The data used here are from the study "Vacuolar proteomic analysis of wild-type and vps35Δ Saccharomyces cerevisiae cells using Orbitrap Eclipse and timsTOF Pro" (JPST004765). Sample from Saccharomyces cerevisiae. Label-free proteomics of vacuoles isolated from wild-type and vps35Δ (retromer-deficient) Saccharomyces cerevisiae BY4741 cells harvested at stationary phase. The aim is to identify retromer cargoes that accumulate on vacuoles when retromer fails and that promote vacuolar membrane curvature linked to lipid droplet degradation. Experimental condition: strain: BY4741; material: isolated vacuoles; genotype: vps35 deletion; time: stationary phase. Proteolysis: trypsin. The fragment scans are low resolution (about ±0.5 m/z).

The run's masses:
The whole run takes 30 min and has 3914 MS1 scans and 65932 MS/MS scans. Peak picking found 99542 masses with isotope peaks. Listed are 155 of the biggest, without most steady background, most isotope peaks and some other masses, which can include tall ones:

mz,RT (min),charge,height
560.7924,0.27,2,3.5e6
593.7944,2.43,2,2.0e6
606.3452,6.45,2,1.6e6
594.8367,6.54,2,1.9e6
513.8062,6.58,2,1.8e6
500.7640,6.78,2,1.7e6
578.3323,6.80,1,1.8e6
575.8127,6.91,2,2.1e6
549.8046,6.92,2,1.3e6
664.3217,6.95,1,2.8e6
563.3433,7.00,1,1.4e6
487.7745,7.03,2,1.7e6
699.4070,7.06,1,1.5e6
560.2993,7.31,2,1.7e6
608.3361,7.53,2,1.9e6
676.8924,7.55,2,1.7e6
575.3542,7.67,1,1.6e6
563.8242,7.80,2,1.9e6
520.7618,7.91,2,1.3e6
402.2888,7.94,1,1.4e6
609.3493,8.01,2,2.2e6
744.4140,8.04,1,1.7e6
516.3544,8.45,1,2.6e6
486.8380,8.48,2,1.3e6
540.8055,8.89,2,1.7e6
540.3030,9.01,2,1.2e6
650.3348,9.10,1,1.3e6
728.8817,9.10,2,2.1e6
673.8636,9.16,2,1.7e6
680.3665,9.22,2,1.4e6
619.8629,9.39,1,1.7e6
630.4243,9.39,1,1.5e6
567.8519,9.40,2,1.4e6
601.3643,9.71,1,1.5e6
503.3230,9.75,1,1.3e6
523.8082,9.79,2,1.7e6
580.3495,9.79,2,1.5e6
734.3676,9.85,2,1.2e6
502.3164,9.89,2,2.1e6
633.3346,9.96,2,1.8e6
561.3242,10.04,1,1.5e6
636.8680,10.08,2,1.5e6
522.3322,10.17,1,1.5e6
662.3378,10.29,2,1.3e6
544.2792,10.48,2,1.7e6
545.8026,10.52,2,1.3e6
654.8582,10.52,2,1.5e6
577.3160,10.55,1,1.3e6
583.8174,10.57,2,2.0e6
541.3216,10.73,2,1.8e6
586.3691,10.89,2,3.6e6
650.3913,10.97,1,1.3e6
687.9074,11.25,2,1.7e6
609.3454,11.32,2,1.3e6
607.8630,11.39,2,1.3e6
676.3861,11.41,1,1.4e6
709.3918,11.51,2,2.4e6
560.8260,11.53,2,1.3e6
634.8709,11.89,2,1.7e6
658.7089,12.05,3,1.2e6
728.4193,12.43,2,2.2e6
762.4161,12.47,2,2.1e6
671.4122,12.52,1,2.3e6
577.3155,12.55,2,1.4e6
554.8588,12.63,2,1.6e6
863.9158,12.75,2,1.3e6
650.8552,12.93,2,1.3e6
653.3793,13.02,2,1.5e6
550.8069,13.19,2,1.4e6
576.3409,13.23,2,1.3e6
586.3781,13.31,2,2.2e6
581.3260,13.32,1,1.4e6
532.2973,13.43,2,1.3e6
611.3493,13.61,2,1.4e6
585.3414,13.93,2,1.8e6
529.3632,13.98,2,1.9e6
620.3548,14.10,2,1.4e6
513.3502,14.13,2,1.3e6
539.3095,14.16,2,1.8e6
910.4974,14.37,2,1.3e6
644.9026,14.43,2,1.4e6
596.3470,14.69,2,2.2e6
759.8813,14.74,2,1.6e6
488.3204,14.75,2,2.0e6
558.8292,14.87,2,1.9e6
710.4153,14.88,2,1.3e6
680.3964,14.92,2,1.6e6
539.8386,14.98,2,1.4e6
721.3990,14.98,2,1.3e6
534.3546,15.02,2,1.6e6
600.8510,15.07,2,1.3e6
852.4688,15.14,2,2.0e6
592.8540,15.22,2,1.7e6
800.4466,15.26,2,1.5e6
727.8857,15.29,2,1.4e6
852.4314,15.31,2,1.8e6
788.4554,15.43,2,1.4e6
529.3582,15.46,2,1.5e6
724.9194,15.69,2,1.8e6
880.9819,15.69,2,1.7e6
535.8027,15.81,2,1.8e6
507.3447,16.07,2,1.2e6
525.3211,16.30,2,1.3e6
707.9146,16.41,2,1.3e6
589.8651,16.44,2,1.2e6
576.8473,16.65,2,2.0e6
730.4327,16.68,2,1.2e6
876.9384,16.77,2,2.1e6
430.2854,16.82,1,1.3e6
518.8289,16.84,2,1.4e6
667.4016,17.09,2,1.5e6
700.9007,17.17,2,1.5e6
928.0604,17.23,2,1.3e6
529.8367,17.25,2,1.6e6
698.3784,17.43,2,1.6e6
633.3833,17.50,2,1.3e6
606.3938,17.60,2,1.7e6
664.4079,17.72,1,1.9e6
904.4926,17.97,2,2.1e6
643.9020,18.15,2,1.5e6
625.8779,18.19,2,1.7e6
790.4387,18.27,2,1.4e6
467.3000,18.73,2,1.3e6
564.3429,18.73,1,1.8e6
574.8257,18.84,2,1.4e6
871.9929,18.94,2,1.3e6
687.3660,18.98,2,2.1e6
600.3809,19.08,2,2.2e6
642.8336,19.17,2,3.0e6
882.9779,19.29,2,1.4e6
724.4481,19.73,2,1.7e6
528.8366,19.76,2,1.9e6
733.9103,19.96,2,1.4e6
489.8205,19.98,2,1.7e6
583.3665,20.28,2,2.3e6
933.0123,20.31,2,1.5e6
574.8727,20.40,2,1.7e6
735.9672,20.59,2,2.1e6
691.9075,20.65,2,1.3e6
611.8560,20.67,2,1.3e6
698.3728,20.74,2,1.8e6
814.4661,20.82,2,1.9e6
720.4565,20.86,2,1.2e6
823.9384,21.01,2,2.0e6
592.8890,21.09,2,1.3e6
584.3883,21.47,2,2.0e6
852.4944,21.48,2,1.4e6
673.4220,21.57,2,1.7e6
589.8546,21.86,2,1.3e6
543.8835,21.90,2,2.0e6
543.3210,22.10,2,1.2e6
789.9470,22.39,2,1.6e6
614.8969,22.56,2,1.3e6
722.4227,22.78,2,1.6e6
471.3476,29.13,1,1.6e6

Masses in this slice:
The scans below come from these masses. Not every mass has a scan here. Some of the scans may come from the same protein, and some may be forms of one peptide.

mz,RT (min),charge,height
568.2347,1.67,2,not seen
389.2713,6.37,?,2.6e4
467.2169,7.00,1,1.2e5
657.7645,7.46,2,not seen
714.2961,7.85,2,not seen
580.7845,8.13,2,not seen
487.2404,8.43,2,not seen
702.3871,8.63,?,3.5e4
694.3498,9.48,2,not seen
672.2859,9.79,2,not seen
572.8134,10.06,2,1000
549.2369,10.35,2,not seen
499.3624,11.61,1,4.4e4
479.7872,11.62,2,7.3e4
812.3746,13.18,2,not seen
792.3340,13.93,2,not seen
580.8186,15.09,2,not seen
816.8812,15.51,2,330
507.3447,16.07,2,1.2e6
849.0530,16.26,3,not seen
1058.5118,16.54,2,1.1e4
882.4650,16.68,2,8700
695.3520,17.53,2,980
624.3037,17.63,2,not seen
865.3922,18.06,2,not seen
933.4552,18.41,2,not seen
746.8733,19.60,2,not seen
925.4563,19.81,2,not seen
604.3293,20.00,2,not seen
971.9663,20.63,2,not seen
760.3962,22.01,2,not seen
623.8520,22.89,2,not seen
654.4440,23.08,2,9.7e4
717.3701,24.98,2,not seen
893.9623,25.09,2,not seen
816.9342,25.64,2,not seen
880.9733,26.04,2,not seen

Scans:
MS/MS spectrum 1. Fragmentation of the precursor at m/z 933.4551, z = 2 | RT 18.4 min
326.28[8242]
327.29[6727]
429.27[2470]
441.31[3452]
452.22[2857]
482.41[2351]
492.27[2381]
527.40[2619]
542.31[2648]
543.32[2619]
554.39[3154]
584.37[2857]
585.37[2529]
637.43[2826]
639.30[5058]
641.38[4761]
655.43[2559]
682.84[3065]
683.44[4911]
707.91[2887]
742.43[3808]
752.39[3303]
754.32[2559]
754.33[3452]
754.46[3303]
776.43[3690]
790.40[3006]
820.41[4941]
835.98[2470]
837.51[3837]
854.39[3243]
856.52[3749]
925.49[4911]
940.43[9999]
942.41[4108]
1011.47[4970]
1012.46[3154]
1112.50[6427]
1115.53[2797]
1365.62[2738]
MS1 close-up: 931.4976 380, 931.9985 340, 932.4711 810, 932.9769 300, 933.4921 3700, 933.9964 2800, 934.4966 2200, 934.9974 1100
Fragment assignments:
492.27,y4
639.30,y5 +M(+15.99)
754.33,y6 +D
940.43,y8 +SV
1011.47,y9 +A
1112.50,y10 +T
820.41,y15(2+)
326.28,b3 +ILV
554.39,b5 +LD
683.44,b6 +E
754.46,b7 +A
837.51,b8-H2O
655.43,a6
1012.46,y9 M+1
Sequence: ILVLDEATASVDM(+15.99)ETDK
Conf.: 0.99

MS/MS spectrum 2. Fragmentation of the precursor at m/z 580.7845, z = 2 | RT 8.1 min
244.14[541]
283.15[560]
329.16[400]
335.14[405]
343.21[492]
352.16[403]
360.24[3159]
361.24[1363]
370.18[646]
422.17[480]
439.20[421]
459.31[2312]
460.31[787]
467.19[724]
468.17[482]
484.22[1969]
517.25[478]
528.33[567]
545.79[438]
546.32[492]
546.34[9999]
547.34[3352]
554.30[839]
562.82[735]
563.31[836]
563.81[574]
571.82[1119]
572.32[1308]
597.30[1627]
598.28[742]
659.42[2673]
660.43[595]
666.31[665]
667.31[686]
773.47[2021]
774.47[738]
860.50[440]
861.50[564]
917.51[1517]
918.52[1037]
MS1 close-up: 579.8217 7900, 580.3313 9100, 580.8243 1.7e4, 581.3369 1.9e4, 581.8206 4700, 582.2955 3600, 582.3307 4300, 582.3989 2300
Fragment assignments:
360.24,y3 +GQR
459.31,y4 +V
546.34,y5 +S
659.42,y6 +L
773.47,y7 +N
860.50,y8 +S
917.51,y9 +G
244.14,b2 +EN
343.21,y3-NH3
528.33,y5-H2O
283.15,b3-H2O
370.18,b4-H2O
484.22,b5-H2O
597.30,b6-H2O
571.82,precursor-H2O(2+)
460.31,y4 M+1
547.34,y5 M+1
660.43,y6 M+1
774.47,y7 M+1
918.52,y9 M+1
Sequence: ENGSNLSVGQR
Conf.: 0.99

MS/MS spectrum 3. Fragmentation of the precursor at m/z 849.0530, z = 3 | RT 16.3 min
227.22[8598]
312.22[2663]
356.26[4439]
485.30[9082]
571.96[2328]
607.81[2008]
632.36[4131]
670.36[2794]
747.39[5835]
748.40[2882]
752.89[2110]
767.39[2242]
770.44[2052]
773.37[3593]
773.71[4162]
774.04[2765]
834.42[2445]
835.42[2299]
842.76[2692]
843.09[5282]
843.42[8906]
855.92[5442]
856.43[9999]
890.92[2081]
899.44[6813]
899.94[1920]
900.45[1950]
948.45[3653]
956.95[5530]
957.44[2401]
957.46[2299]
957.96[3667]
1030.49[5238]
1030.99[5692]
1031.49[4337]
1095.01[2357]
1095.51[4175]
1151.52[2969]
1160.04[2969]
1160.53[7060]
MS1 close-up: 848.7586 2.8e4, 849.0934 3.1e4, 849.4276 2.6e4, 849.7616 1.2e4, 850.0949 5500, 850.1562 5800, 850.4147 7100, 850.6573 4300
Fragment assignments:
312.22,y2 +HR
670.36,y5 +QTE
607.81,y10(2+)
855.92,y15(2+)
899.44,y16(2+) +S
956.95,y17(2+) +D
1030.49,y18(2+) +F
1095.01,y19(2+) +E
773.71,y20(3+) +E
227.22,b2 +LL
356.26,b3 +E
485.30,b4 +E
632.36,b5 +F
747.39,b6 +D
834.42,b7 +S
843.09,precursor-H2O(3+)
748.40,b6 M+1
Sequence: LLEEFDSPIDNGNESDVQTEHR selected as M+1
Conf.: 0.85

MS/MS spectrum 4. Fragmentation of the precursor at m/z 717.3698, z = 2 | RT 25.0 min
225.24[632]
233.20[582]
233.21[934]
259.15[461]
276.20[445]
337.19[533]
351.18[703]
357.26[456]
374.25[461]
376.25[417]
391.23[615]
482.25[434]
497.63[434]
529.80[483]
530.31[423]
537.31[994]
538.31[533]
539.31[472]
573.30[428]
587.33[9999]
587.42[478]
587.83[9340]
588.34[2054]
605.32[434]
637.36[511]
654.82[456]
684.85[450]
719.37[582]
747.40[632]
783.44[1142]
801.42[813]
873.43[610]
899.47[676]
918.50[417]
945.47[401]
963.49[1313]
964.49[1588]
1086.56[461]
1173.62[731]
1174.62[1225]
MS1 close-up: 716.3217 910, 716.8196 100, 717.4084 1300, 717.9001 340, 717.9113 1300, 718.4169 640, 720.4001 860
Fragment assignments:
276.20,y2 +EK
391.23,y3 +D
637.36,y5 +FV
963.49,y7 +YY
482.25,y7(2+)
1173.62,y9 +PL
587.33,y9(2+)
259.15,y2-NH3
374.25,y3-NH3
783.44,y6-NH3
945.47,y7-H2O
233.21,a2
Sequence: FLPLYYFVDEK
Conf.: 0.99

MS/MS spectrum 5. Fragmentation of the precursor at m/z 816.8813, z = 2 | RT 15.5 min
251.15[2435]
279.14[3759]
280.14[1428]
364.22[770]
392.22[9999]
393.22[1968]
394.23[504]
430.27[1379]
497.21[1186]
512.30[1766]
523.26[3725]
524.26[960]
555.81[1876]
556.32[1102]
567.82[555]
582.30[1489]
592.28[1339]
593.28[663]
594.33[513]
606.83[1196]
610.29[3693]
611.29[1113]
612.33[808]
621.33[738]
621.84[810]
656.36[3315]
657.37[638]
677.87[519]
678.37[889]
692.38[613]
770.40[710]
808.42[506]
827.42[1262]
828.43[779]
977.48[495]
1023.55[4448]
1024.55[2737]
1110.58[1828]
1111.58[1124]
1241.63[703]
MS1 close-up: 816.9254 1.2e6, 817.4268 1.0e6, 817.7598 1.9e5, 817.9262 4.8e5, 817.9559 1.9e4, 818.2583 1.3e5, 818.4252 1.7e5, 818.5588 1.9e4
Fragment assignments:
430.27,y4
656.36,y6 +PE
770.40,y7 +N
827.42,y8 +G
1023.55,y10 +PV
512.30,y10(2+)
1110.58,y11 +S
555.81,y11(2+)
1241.63,y12 +M
621.33,y12(2+)
677.87,y13(2+) +I
279.14,b2 +DY
392.22,b3 +I
523.26,b4 +M
610.29,b5 +S
977.48,b9
592.28,b5-H2O
251.15,a2
364.22,a3
582.30,a5
393.22,b3 M+1
524.26,b4 M+1
611.29,b5 M+1
657.37,y6 M+1
828.43,y8 M+1
1024.55,y10 M+1
1111.58,y11 M+1
Sequence: DYIMSPVGNPEGPEK
Conf.: 0.99

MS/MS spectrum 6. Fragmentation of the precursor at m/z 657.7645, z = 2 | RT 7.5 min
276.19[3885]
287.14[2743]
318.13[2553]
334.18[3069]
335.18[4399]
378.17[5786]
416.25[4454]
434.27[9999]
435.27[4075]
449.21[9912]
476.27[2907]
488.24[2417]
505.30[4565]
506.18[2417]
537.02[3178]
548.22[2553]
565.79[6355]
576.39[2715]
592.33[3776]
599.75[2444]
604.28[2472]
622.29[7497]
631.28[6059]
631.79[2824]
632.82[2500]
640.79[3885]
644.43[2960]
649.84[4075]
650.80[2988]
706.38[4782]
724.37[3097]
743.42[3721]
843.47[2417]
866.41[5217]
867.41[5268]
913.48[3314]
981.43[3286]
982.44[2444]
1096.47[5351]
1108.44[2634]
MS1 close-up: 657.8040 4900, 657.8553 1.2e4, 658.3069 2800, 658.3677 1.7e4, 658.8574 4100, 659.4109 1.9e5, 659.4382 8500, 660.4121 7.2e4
Fragment assignments:
276.19,y2 +EK
434.27,y4 +GT
505.30,y5 +A
592.33,y6 +S
706.38,y7 +N
866.41,y8 +C(+57.02)
981.43,y9 +D
1096.47,y10 +D
622.29,y11(2+) +F
334.18,b3 +AFD
449.21,b4 +D
488.24,y5-NH3
435.27,y4 M+1
982.44,y9 M+1
Sequence: AFDDC(+57.02)NSAGTEK
Conf.: 0.99

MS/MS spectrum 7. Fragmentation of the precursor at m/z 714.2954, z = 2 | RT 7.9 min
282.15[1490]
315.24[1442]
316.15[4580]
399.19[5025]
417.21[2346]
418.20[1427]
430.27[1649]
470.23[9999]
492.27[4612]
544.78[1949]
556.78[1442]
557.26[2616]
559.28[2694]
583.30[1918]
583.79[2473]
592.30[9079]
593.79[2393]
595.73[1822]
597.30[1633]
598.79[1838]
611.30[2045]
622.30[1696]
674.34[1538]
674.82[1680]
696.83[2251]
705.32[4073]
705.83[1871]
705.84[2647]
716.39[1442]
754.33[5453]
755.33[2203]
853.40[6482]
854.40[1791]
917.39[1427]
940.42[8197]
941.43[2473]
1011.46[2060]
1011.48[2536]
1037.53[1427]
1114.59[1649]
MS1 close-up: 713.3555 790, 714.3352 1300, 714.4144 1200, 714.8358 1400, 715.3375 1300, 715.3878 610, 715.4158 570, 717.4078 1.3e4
Relative to scan 1, this peptide measures about 438.32 Da lighter. The peaks in common include scan 1's y4, y6, y8 and y9. Moved by the same mass: scan 1's b7 to 316.15 (b3 here).
Fragment assignments:
492.27,y4
754.33,y6 +DM(+15.99)
853.40,y7 +V
940.42,y8 +S
1011.48,y9 +A
556.78,y10(2+) +T
592.30,y11(2+) +A
316.15,b3 +DEA
417.21,b4 +T
674.34,b7 +ASV
622.30,y5-NH3
399.19,b4-H2O
470.23,b5-H2O
557.26,b6-H2O
705.32,precursor-H2O(2+)
755.33,y6 M+1
854.40,y7 M+1
941.43,y8 M+1
Sequence: DEATASVDM(+15.99)ETDK
Conf.: 0.99

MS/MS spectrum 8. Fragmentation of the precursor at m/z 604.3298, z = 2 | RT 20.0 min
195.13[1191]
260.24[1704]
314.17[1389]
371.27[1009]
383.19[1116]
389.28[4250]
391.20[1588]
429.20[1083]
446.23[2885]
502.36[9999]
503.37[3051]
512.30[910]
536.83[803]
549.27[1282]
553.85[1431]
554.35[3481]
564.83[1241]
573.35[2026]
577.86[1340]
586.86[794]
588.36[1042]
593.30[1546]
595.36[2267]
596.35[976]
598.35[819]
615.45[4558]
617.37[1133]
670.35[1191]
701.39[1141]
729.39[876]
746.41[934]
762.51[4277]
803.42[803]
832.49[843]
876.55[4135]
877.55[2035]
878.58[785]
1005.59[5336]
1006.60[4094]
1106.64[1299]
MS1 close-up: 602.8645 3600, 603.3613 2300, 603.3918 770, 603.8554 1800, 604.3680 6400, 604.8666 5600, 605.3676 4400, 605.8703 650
Fragment assignments:
260.24,y2 +LK
389.28,y3 +E
502.36,y4 +L
615.45,y5 +I
762.51,y6 +F
876.55,y7 +N
1005.59,y8 +E
1106.64,y9 +T
553.85,y9(2+)
446.23,b4
593.30,b5 +F
371.27,y3-H2O
598.35,y5-NH3
314.17,b3-H2O
429.20,b4-NH3
595.36,precursor-H2O(2+)
503.37,y4 M+1
877.55,y7 M+1
1006.60,y8 M+1
Sequence: TTENFILELK
Conf.: 0.99

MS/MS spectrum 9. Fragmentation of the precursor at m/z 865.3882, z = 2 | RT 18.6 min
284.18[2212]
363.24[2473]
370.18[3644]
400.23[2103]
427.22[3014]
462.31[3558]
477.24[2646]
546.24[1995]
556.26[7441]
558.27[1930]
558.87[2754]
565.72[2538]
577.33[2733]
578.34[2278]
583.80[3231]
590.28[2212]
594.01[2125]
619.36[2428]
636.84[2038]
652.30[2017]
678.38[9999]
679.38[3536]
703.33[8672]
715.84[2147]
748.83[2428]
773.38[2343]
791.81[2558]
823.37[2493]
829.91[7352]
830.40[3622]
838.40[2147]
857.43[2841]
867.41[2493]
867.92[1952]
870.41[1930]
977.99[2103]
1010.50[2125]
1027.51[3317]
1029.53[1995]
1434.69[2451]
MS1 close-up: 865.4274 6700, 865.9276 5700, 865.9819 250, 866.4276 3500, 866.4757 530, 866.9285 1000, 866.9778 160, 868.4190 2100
Fragment assignments:
363.24,y3 +TSR
462.31,y4 +V
577.33,y5 +D
678.38,y6 +T
1027.51,y8 +YW
652.30,y10(2+) +EF
829.91,y13(2+) +PEE
427.22,b4
556.26,b5 +E
703.33,b6 +F
1010.50,y8-NH3
838.40,a7
679.38,y6 M+1
Sequence: APEEEFYWTDVTSR
Conf.: 0.99

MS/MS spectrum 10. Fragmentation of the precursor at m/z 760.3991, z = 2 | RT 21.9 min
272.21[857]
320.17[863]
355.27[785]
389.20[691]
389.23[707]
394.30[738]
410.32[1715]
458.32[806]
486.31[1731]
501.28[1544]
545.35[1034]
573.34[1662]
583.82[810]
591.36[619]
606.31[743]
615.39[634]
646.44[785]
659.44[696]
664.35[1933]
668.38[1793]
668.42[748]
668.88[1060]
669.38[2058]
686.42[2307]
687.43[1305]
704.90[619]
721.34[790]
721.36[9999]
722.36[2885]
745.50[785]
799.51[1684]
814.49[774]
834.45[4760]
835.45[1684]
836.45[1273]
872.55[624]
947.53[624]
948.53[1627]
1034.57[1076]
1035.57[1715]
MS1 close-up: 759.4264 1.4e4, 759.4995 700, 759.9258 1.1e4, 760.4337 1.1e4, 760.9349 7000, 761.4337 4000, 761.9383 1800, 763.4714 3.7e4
Fragment assignments:
272.21,y2 +PR
501.28,y4 +DN
664.35,y5 +Y
721.36,y6 +G
834.45,y7 +L
947.53,y8 +L
1034.57,y9 +S
355.27,b4
486.31,b5 +M
573.34,b6 +S
686.42,b7 +L
799.51,b8 +L
646.44,y5-H2O
659.44,y12-H2O(2+)
458.32,a5
545.35,a6
668.38,b7-H2O or y12(2+)
687.43,b7 M+1
722.36,y6 M+1
835.45,y7 M+1
Sequence: IALGMSLLGYDNPR
Conf.: 0.99

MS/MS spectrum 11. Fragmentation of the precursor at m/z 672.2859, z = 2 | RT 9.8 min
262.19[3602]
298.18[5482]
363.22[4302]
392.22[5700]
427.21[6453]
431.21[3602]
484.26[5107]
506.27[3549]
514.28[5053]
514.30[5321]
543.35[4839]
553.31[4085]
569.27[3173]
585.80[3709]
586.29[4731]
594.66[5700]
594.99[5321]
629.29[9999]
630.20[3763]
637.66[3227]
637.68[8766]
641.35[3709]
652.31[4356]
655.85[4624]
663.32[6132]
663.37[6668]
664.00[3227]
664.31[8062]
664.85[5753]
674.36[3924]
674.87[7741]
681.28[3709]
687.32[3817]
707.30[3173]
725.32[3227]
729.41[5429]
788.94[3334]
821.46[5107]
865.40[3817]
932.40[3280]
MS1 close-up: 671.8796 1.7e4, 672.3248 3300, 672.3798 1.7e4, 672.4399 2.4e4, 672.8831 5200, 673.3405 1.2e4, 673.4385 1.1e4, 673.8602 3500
Fragment assignments:
262.19,y2 +SR
514.30,y4 +HD
629.29,y5 +D
431.21,b3 +(+42.01)-MEQ
663.37,precursor-H2O(2+)
630.20,y5 M+1
Sequence: (+42.01)-MEQNGLDHDSR
Conf.: 0.98

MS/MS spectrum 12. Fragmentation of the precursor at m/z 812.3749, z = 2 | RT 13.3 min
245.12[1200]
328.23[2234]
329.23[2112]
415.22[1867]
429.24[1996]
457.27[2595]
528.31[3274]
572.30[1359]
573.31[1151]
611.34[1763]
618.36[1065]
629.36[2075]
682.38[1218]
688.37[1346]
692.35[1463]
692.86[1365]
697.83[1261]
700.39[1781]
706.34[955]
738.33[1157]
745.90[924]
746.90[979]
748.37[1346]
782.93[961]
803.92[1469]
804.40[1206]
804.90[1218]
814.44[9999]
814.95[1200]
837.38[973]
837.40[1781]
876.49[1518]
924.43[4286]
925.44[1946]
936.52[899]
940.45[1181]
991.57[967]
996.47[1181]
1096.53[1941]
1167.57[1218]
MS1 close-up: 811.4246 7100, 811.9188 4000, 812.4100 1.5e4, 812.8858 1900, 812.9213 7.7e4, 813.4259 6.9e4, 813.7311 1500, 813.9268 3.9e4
Fragment assignments:
738.33,y6
837.40,y7 +V
924.43,y8 +S
1096.53,y10 +TA
1167.57,y11 +A
706.34,y13(2+) +DE
328.23,b3 +VLD
457.27,b4 +E
528.31,b5 +A
629.36,b6 +T
700.39,b7 +A
245.12,y2-NH3
611.34,b6-H2O
682.38,b7-H2O
429.24,a4
925.44,y8 M+1
Sequence: VLDEATASVDMETDK
Conf.: 0.99

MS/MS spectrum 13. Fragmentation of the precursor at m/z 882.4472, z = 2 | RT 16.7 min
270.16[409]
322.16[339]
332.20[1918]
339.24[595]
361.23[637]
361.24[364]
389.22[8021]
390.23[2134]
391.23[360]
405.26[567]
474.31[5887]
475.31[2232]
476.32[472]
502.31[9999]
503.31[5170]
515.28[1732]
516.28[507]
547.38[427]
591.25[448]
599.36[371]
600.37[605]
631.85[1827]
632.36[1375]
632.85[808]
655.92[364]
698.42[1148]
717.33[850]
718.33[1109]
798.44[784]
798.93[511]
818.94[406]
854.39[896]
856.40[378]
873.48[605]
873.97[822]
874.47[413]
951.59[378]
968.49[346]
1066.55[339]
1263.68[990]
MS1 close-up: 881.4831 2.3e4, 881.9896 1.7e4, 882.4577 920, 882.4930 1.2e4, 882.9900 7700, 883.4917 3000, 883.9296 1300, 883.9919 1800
Fragment assignments:
515.28,y4
717.33,y6 +SD
854.39,y7 +H
1066.55,y9 +VL
631.85,y11(2+) +PV
798.44,y14(2+) +YGI
332.20,b3 +PAY
389.22,b4 +G
502.31,b5 +I
599.36,b6 +P
698.42,b7 +V
474.31,a5
873.48,precursor-H2O(2+)
390.23,b4 M+1
516.28,y4 M+1
Sequence: PAYGIPVVLHSDHC(+57.02)AK
Conf.: 0.99

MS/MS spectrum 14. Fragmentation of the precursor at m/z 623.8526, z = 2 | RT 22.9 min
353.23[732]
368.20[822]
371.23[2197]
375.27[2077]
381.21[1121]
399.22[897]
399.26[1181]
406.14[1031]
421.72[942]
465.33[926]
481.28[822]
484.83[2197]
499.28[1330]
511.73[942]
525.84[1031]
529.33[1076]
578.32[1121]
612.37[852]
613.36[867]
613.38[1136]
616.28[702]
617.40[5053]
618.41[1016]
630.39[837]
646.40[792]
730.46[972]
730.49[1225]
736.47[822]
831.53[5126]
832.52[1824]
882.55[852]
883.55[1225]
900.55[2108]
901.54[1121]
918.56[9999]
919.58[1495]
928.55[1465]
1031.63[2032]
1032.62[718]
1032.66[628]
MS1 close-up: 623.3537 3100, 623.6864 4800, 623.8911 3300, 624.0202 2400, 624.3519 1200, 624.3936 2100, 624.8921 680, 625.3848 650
Fragment assignments:
375.27,y3 +SLR
617.40,y5 +LE
730.49,y6 +L
831.53,y7 +T
918.56,y8 +S
1031.63,y9 +I
630.39,b6
900.55,y8-H2O
399.26,b4-NH3
499.28,b5-H2O
612.37,b6-H2O
613.38,b6-NH3
618.41,y5 M+1
832.52,y7 M+1
919.58,y8 M+1
1032.62,y9 M+1
Sequence: TNISTLLESLR
Conf.: 0.99

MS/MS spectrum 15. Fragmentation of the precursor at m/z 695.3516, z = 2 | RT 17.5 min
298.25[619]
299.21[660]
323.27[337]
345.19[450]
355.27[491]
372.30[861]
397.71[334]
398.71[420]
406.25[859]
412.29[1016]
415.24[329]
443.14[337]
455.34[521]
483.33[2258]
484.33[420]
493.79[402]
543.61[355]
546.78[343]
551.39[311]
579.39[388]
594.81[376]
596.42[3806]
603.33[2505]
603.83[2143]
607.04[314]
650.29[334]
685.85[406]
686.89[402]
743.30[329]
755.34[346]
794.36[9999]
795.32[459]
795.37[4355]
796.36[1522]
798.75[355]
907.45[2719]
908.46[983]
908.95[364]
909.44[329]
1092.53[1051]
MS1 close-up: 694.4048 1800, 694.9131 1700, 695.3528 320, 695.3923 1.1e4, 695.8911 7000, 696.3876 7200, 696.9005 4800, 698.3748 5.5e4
Fragment assignments:
406.25,y4
794.36,y7 +PC(+57.02)M
397.71,y7(2+)
907.45,y8 +L
1092.53,y10 +GQ
546.78,y10(2+)
603.33,y11(2+) +L
298.25,b3 +AIL
355.27,b4 +G
483.33,b5 +Q
596.42,b6 +L
579.39,b6-NH3
455.34,a5
484.33,b5 M+1
795.32,y7 M+1
908.46,y8 M+1
Sequence: AILGQLPC(+57.02)MSGSR
Conf.: 0.99

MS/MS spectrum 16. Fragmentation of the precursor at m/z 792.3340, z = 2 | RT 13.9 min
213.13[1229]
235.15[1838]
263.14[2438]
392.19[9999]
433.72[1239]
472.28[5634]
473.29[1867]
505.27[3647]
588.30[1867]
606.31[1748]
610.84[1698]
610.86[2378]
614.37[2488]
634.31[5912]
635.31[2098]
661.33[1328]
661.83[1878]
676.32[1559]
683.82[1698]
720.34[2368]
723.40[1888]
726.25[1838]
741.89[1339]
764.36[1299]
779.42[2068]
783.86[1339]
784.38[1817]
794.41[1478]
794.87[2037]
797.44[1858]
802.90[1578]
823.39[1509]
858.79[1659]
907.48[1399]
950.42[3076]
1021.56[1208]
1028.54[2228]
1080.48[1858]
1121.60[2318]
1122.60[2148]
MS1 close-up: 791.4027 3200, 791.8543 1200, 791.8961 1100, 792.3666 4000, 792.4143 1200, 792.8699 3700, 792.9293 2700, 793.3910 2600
Fragment assignments:
720.34,y6
950.42,y8 +ET
661.33,y11(2+) +ELE
263.14,b2 +DF
392.19,b3 +E
505.27,b4 +L
634.31,b5 +E
588.30,y5-NH3
235.15,a2
606.31,a5
1080.48,a9
635.31,b5 M+1
Sequence: DFELEETDEEKAE
Conf.: 0.60

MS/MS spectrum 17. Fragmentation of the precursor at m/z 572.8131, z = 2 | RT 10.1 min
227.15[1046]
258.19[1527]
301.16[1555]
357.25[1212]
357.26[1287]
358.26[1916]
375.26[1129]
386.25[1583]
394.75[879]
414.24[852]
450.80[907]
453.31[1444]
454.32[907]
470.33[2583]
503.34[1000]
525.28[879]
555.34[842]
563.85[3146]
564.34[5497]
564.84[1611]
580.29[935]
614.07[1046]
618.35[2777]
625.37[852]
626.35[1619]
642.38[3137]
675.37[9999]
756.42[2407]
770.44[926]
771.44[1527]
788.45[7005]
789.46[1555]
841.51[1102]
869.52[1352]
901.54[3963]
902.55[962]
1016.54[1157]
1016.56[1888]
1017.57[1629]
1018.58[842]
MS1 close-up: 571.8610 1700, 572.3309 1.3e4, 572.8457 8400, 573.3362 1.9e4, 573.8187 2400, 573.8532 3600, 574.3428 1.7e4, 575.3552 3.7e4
Fragment assignments:
375.26,y3 +VEK
503.34,y4 +Q
618.35,y5 +D
675.37,y6 +G
788.45,y7 +L
394.75,y7(2+)
901.54,y8 +I
1016.56,y9 +D
357.26,b3 +KDI
470.33,b4 +L
642.38,b6 +GD
770.44,b7 +Q
869.52,b8 +V
258.19,y2-H2O
358.26,y3-NH3
771.44,y7-NH3
227.15,b2-NH3
453.31,b4-NH3
625.37,b6-NH3
841.51,a8
563.85,precursor-H2O(2+)
789.46,y7 M+1
902.55,y8 M+1
Sequence: KDILGDQVEK
Conf.: 0.99

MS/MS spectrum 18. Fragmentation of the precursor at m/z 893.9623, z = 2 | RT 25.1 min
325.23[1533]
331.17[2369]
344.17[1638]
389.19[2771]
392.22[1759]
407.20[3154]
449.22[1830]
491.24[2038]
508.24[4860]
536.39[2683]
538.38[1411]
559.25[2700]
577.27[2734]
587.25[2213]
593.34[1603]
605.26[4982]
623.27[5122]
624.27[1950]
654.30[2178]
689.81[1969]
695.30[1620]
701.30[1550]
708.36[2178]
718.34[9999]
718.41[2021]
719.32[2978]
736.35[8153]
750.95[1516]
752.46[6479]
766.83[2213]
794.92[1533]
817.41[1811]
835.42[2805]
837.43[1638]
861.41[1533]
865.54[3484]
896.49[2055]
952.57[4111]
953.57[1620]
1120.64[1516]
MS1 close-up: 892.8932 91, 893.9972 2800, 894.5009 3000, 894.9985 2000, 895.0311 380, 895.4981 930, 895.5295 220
Fragment assignments:
536.39,y4
752.46,y6 +TD
865.54,y7 +I
952.57,y8 +S
407.20,b3 +EYN
508.24,b4 +T
623.27,b5 +D
736.35,b6 +I
835.42,b7 +V
389.19,b3-H2O
491.24,b4-NH3
605.26,b5-H2O
718.34,b6-H2O
817.41,b7-H2O
708.36,a6
624.27,b5 M+1
953.57,y8 M+1
Sequence: EYNTDIVSITDYILK
Conf.: 0.99

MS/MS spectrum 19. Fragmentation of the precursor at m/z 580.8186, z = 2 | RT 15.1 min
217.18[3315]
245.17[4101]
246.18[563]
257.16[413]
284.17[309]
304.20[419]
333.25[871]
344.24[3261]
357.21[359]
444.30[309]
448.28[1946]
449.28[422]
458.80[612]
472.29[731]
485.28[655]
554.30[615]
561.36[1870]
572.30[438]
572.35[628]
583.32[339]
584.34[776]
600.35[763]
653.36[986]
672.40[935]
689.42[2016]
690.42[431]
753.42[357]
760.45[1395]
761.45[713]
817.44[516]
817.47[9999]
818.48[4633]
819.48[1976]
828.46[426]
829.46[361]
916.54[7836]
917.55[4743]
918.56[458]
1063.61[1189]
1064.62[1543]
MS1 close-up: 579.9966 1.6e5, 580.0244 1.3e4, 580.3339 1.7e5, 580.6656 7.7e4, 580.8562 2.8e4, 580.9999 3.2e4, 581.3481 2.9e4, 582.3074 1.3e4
Fragment assignments:
246.18,y2 +VK
333.25,y3 +S
448.28,y4 +D
561.36,y5 +L
689.42,y6 +Q
760.45,y7 +A
817.47,y8 +G
916.54,y9 +V
458.80,y9(2+)
1063.61,y10 +F
245.17,b2 +PF
344.24,b3 +V
472.29,b5 +GA
600.35,b6 +Q
828.46,b8 +LD
672.40,y6-NH3
583.32,b6-NH3
217.18,a2
444.30,a5
449.28,y4 M+1
690.42,y6 M+1
761.45,y7 M+1
818.48,y8 M+1
917.55,y9 M+1
Sequence: PFVGAQLDSVK
Conf.: 0.99

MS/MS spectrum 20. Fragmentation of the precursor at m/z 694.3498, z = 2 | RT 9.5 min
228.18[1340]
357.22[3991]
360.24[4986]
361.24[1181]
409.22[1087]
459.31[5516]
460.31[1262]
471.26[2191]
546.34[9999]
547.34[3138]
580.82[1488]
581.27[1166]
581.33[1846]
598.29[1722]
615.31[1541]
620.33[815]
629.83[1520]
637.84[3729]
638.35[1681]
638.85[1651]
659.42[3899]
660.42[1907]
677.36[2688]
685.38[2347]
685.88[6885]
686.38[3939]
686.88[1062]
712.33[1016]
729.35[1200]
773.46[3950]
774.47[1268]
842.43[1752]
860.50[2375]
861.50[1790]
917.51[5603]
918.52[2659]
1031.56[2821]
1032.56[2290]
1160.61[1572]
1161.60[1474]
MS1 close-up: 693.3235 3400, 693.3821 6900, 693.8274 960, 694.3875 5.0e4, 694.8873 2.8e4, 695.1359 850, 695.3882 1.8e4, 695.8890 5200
Against scan 2, this peptide measures about 227.13 Da heavier. Shared peaks include that scan's y3, y4, y5, y6, y7, y8 and y9. Shifted by that mass: scan 2's b2 to 471.26 (b4 here).
Fragment assignments:
360.24,y3 +GQR
459.31,y4 +V
546.34,y5 +S
659.42,y6 +L
773.46,y7 +N
860.50,y8 +S
917.51,y9 +G
1031.56,y10 +N
1160.61,y11 +E
580.82,y11(2+)
637.84,y12(2+) +N
228.18,b2 +IN
357.22,b3 +E
471.26,b4 +N
615.31,b6 +GS
729.35,b7 +N
842.43,b8 +L
598.29,b6-NH3
712.33,b7-NH3
685.38,precursor-H2O(2+)
361.24,y3 M+1
460.31,y4 M+1
547.34,y5 M+1
660.42,y6 M+1
774.47,y7 M+1
918.52,y9 M+1
1032.56,y10 M+1
Sequence: INENGSNLSVGQR
Conf.: 0.99

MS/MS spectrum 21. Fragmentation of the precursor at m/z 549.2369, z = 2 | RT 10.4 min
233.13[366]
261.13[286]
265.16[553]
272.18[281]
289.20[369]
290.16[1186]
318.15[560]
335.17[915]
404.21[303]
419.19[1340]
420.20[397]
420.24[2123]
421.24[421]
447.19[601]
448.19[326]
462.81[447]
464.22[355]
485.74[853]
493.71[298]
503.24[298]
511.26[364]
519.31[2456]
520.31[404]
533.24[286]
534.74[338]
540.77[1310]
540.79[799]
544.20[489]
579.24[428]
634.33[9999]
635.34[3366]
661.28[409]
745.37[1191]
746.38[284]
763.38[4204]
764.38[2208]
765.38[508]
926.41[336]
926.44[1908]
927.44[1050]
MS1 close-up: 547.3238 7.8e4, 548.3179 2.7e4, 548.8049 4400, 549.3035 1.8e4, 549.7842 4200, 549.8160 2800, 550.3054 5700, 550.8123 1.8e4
Fragment assignments:
289.20,y2 +NR
420.24,y3 +M
519.31,y4 +V
634.33,y5 +D
763.38,y6 +E
926.44,y7 +Y
335.17,b3 +GNY
464.22,b4 +E
579.24,b5 +D
272.18,y2-NH3
745.37,y6-H2O
318.15,b3-NH3
447.19,b4-NH3
661.28,b6-NH3
421.24,y3 M+1
520.31,y4 M+1
635.34,y5 M+1
764.38,y6 M+1
927.44,y7 M+1
Sequence: GNYEDVMNR
Conf.: 0.99

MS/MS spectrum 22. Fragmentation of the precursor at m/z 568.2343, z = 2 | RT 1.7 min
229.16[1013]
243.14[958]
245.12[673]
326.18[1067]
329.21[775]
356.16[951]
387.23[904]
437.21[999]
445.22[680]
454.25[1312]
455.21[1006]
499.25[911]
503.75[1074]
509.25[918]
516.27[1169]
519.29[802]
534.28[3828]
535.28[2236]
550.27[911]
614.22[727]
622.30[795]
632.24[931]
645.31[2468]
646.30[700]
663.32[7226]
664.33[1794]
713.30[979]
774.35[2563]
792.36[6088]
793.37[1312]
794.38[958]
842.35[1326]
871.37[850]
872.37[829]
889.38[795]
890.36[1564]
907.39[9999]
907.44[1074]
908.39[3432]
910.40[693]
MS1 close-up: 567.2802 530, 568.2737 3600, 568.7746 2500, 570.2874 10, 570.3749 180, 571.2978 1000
Fragment assignments:
534.28,y4
663.32,y5 +E
792.36,y6 +E
907.39,y7 +D
454.25,y7(2+)
503.75,y8(2+) +V
229.16,b2 +EV
387.23,y3-H2O
516.27,y4-H2O
645.31,y5-H2O
774.35,y6-H2O
889.38,y7-H2O
890.36,y7-NH3
326.18,b3-H2O
713.30,b6-H2O
842.35,b7-H2O
664.33,y5 M+1
793.37,y6 M+1
Sequence: EVDEEEEEK
Conf.: 0.99

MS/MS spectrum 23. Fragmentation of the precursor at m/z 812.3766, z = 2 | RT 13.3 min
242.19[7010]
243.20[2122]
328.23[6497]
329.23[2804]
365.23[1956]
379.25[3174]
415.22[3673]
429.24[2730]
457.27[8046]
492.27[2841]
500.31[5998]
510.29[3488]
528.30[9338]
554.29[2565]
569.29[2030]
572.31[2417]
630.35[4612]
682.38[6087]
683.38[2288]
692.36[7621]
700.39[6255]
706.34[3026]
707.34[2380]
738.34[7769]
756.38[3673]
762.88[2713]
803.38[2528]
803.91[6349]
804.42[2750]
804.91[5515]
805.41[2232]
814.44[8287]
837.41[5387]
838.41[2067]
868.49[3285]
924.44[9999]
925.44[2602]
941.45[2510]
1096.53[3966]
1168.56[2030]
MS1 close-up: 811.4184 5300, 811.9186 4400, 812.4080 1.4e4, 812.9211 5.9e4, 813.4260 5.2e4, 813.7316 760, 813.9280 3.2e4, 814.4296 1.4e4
Same precursor as scan 12 and at about the same time. Shared peaks include scan 12's b4, b5, b7, y6, y7, y8, y10 and y13(2+).
Fragment assignments:
492.27,y4
738.34,y6 +DM
837.41,y7 +V
924.44,y8 +S
1096.53,y10 +TA
706.34,y13(2+) +DEA
762.88,y14(2+) +L
328.23,b3 +VLD
457.27,b4 +E
528.30,b5 +A
700.39,b7 +TA
510.29,b5-H2O
682.38,b7-H2O
868.49,b9-H2O
429.24,a4
500.31,a5
803.38,precursor-H2O(2+)
683.38,b7-H2O M+1
838.41,y7 M+1
925.44,y8 M+1
Sequence: VLDEATASVDMETDK
Conf.: 0.99

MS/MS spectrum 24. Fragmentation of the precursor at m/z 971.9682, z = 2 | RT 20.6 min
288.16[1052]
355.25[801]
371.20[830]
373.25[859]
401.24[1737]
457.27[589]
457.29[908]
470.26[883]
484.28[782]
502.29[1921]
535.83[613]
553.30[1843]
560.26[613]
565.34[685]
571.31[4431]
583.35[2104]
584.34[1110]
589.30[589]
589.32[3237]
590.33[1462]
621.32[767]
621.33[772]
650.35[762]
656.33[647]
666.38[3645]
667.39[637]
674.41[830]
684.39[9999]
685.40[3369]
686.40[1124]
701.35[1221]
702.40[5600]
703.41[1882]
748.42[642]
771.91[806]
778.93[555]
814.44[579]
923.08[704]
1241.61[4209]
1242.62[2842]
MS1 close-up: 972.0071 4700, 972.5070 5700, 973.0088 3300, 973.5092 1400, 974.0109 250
Fragment assignments:
457.29,y3 +YFK
701.35,y5 +DE
814.44,y6 +I
1241.61,y10
621.33,y10(2+)
771.91,y13(2+) +TSL
288.16,b3 +SEA
401.24,b4 +L
502.29,b5 +T
589.32,b6 +S
702.40,b7 +L
484.28,b5-H2O
571.31,b6-H2O
684.39,b7-H2O
373.25,a4
674.41,a7
590.33,b6 M+1
685.40,b7-H2O M+1
703.41,b7 M+1
Sequence: SEALTSLPQSDIDEYFK
Conf.: 0.99

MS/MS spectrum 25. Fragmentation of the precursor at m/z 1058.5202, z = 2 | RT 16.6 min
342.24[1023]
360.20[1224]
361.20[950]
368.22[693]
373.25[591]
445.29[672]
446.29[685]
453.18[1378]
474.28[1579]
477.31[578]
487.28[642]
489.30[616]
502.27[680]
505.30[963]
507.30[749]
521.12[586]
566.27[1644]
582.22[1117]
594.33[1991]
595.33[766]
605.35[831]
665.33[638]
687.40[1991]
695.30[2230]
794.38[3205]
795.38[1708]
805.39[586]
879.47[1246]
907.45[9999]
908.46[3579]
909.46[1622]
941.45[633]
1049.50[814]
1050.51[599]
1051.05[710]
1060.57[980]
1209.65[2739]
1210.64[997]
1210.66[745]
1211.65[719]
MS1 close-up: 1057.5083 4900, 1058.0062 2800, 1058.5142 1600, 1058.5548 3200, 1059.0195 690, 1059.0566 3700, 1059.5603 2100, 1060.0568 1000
Fragment assignments:
373.25,y3 +PEK
687.40,y6 +SIN
1209.65,y11
605.35,y11(2+)
342.24,b3 +IVE
505.30,b4 +Y
665.33,b5 +C(+57.02)
794.38,b6 +E
907.45,b7 +L
477.31,a4
879.47,a7
1049.50,precursor-H2O(2+)
795.38,b6 M+1
908.46,b7 M+1
1210.64,y11 M+1
Sequence: IVEYC(+57.02)ELPPEAQSINPEK
Conf.: 0.90

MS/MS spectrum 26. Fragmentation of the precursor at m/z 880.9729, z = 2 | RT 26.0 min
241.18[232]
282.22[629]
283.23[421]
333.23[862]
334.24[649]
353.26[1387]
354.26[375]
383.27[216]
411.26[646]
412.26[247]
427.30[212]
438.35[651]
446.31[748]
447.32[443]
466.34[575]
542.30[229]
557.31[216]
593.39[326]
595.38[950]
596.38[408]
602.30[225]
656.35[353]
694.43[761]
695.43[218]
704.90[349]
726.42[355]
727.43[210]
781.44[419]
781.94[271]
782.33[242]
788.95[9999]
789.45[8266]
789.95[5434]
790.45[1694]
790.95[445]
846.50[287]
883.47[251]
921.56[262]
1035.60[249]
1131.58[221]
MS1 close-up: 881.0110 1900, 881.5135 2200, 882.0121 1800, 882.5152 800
Fragment assignments:
333.23,y2 +WK
446.31,y3 +L
593.39,y4 +F
694.43,y5 +T
921.56,y7 +NI
1035.60,y8 +N
704.90,y11(2+) +IEM
788.95,y13(2+) +PA
282.22,b3 +ALP
353.26,b4 +A
466.34,b5 +I
595.38,b6 +E
726.42,b7 +M
438.35,a5
354.26,b4 M+1
596.38,b6 M+1
695.43,y5 M+1
727.43,b7 M+1
Sequence: ALPAIEMNNITFLWK
Conf.: 0.99

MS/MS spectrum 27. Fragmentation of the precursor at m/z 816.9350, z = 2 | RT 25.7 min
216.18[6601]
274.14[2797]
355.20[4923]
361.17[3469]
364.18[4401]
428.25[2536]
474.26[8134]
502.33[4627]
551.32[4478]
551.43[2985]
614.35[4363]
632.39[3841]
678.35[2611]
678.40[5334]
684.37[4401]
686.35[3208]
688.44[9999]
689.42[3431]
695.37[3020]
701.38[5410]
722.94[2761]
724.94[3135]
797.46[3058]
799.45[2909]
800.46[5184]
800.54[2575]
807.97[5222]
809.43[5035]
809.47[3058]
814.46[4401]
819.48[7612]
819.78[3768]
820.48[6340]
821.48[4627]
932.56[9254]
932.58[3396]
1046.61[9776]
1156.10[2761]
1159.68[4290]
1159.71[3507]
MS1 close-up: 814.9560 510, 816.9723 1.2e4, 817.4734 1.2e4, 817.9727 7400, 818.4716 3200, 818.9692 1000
Fragment assignments:
502.33,y4
688.44,y6 +SV
819.48,y7 +M
932.56,y8 +L
1046.61,y9 +N
1159.68,y10 +L
722.94,y13(2+) +GDI
361.17,b4
474.26,b5 +I
701.38,b7 +LN
814.46,b8 +L
807.97,precursor-H2O(2+)
689.42,y6 M+1
Sequence: STGDILNLMSVDVLR
Conf.: 0.99

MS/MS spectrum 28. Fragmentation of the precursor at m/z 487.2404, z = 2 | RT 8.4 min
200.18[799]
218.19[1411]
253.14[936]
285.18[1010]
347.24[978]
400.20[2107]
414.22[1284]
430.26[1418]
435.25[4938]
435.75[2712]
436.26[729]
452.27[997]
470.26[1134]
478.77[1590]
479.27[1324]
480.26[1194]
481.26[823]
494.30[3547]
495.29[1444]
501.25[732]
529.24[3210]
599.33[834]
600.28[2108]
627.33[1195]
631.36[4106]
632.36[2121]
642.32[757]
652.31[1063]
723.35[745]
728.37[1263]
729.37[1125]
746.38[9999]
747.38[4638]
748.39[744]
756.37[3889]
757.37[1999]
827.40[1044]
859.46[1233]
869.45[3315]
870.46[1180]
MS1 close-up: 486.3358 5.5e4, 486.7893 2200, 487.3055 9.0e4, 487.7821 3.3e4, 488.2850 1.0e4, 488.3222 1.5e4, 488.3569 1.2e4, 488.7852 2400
Fragment assignments:
218.19,y2 +AK
347.24,y3 +E
494.30,y4 +F
631.36,y5 +H
746.38,y6 +D
859.46,y7 +I
430.26,y7(2+)
480.26,b4
627.33,b5 +F
756.37,b6 +E
827.40,b7 +A
414.22,b7(2+)
452.27,a4
599.33,a5
728.37,y6-H2O or a6
495.29,y4 M+1
632.36,y5 M+1
747.38,y6 M+1
757.37,b6 M+1
Sequence: NIDHFEAK
Conf.: 0.99

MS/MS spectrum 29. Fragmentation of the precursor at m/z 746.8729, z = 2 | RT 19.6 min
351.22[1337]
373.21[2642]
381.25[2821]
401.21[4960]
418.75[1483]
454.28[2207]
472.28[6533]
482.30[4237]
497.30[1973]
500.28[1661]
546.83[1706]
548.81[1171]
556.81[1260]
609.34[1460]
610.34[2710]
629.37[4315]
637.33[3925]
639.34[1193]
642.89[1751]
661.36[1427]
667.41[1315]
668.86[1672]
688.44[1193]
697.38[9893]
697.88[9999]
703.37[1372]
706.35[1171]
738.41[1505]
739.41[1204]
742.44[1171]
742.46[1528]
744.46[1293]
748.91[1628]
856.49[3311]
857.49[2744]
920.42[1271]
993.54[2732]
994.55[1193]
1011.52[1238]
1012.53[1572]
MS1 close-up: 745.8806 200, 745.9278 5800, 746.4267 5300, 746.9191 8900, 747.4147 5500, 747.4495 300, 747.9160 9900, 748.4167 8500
Fragment assignments:
381.25,y3 +YAK
482.30,y4 +T
629.37,y5 +F
742.46,y6 +L
856.49,y7 +N
546.83,y9(2+) +VH
668.86,y11(2+) +ED
697.38,y12(2+) +G
401.21,b4
500.28,b5 +V
637.33,b6 +H
1011.52,b9 +NLF
373.21,a4
472.28,a5
609.34,a6
497.30,y8(2+) or b9-H2O(2+)
993.54,y8 or b9-H2O
Sequence: VGEDVHNLFTYAK
Conf.: 0.99

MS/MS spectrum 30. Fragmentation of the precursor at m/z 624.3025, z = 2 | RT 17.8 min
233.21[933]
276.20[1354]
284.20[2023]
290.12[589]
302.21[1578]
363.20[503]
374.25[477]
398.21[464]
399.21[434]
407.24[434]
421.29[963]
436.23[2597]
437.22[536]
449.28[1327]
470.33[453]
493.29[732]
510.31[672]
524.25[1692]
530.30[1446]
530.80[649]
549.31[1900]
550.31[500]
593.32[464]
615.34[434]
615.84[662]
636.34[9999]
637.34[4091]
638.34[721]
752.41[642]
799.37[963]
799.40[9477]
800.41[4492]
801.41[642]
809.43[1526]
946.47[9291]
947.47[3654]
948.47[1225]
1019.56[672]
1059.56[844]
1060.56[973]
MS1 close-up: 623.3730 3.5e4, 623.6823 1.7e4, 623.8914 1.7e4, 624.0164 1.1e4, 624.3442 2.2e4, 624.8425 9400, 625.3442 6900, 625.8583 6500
Fragment assignments:
276.20,y2 +EK
436.23,y3 +C(+57.02)
549.31,y4 +L
636.34,y5 +S
799.40,y6 +Y
946.47,y7 +F
1059.56,y8 +I
530.30,y8(2+)
302.21,b3 +TSI
449.28,b4 +F
284.20,b3-H2O
421.29,a4
615.34,precursor-H2O(2+)
437.22,y3 M+1
550.31,y4 M+1
637.34,y5 M+1
800.41,y6 M+1
947.47,y7 M+1
Sequence: TSIFYSLC(+57.02)EK
Conf.: 0.99

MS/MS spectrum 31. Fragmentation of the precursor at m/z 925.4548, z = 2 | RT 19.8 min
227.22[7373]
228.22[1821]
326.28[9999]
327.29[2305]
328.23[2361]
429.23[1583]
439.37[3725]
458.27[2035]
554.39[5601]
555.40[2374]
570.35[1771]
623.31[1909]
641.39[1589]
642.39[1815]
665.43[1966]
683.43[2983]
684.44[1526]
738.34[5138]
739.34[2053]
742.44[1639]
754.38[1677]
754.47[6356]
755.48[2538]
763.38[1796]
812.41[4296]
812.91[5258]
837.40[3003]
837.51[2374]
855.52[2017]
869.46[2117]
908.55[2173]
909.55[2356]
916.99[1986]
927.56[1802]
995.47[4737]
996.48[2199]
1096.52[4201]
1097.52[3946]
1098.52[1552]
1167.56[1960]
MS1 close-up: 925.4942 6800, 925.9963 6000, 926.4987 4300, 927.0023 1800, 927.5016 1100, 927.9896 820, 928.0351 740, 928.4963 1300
Relative to scan 1, the neutral mass is about 16.00 Da lighter. Recurring here: that scan's b3, b5, b6 and b7. Moved by the same mass, divided by the ion's charge: scan 1's y5 to 623.31, y6 to 738.34, y9 to 995.47, y10 to 1096.52, y15(2+) to 812.41.
Fragment assignments:
623.31,y5
738.34,y6 +D
837.40,y7 +V
995.47,y9 +AS
1096.52,y10 +T
1167.56,y11 +A
812.41,y15(2+)
227.22,b2 +IL
326.28,b3 +V
439.37,b4 +L
554.39,b5 +D
683.43,b6 +E
754.47,b7 +A
855.52,b8 +T
665.43,b6-H2O
908.55,b9-H2O
555.40,b5 M+1
684.44,b6 M+1
739.34,y6 M+1
755.48,b7 M+1
996.48,y9 M+1
Sequence: ILVLDEATASVDMETDK
Conf.: 0.99

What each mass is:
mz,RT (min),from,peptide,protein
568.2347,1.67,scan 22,EVDEEEEEK,HSC82
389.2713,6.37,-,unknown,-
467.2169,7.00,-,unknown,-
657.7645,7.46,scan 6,AFDDC(+57.02)NSAGTEK,VPS8
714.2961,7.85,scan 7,DEATASVDM(+15.99)ETDK,BPT1
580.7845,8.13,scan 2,ENGSNLSVGQR,BPT1
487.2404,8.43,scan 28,NIDHFEAK,BPT1
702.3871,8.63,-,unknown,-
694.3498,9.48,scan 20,INENGSNLSVGQR,BPT1
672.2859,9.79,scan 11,(+42.01)-MEQNGLDHDSR,VPS8
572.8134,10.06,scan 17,KDILGDQVEK,HSC82
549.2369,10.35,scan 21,GNYEDVMNR,BPT1
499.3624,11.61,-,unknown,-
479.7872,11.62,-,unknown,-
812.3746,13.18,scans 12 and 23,VLDEATASVDMETDK,BPT1
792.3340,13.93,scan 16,DFELEETDEEKAE (uncertain),"HSC82 (or a close relative), if the peptide is right"
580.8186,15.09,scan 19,PFVGAQLDSVK,BPT1
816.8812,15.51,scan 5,DYIMSPVGNPEGPEK,FBA1
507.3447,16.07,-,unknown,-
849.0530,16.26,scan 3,LLEEFDSPIDNGNESDVQTEHR selected as M+1,BPT1
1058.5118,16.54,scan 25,IVEYC(+57.02)ELPPEAQSINPEK,BPT1
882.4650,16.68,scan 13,PAYGIPVVLHSDHC(+57.02)AK,FBA1
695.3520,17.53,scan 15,AILGQLPC(+57.02)MSGSR,BPT1
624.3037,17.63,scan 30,TSIFYSLC(+57.02)EK,BPT1
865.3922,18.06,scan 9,APEEEFYWTDVTSR,HOS4
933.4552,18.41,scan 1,ILVLDEATASVDM(+15.99)ETDK,BPT1
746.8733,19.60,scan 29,VGEDVHNLFTYAK,FBA1
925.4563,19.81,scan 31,ILVLDEATASVDMETDK,BPT1
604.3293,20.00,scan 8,TTENFILELK,VPS8
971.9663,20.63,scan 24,SEALTSLPQSDIDEYFK,DBP3
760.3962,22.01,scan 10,IALGMSLLGYDNPR,TFC7
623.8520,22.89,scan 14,TNISTLLESLR,VPS8
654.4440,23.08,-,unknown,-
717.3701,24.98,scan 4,FLPLYYFVDEK,HOS4
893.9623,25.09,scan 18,EYNTDIVSITDYILK,VPS8
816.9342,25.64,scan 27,STGDILNLMSVDVLR,BPT1
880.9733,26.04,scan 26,ALPAIEMNNITFLWK,BPT1

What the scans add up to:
- Scans 1, 2, 3, 7, 12, 15, 19, 20, 21, 23, 25, 26, 27, 28, 30 and 31: 14 peptides of Bile pigment transporter 1 (BPT1, P14772). These scans cover residues 389-403, 611-625, 656-663, 684-696, 853-861, 871-892, 939-949, 1273-1290, 1449-1461, 1476-1492 and 1545-1554 of its 1559 residues.
- Scans 4 and 9: 2 peptides of Protein HOS4 (HOS4, P40480). These scans cover residues 518-531 and 897-907 of its 1083 residues.
- Scans 5, 13 and 29: 3 peptides of Fructose-bisphosphate aldolase (FBA1, P14540). These scans cover residues 15-27, 99-114 and 309-323 of its 359 residues.
- Scans 6, 8, 11, 14 and 18: 5 peptides of Vacuolar protein sorting-associated protein 8 (VPS8, P39702). These scans cover residues 1-11, 838-847, 881-895, 1049-1059 and 1061-1072 of its 1274 residues.
- Scans 17 and 22: 2 peptides of ATP-dependent molecular chaperone HSC82 (HSC82, P15108). These scans cover residues 241-249 and 551-560 of its 705 residues. Scan 16 may belong here too.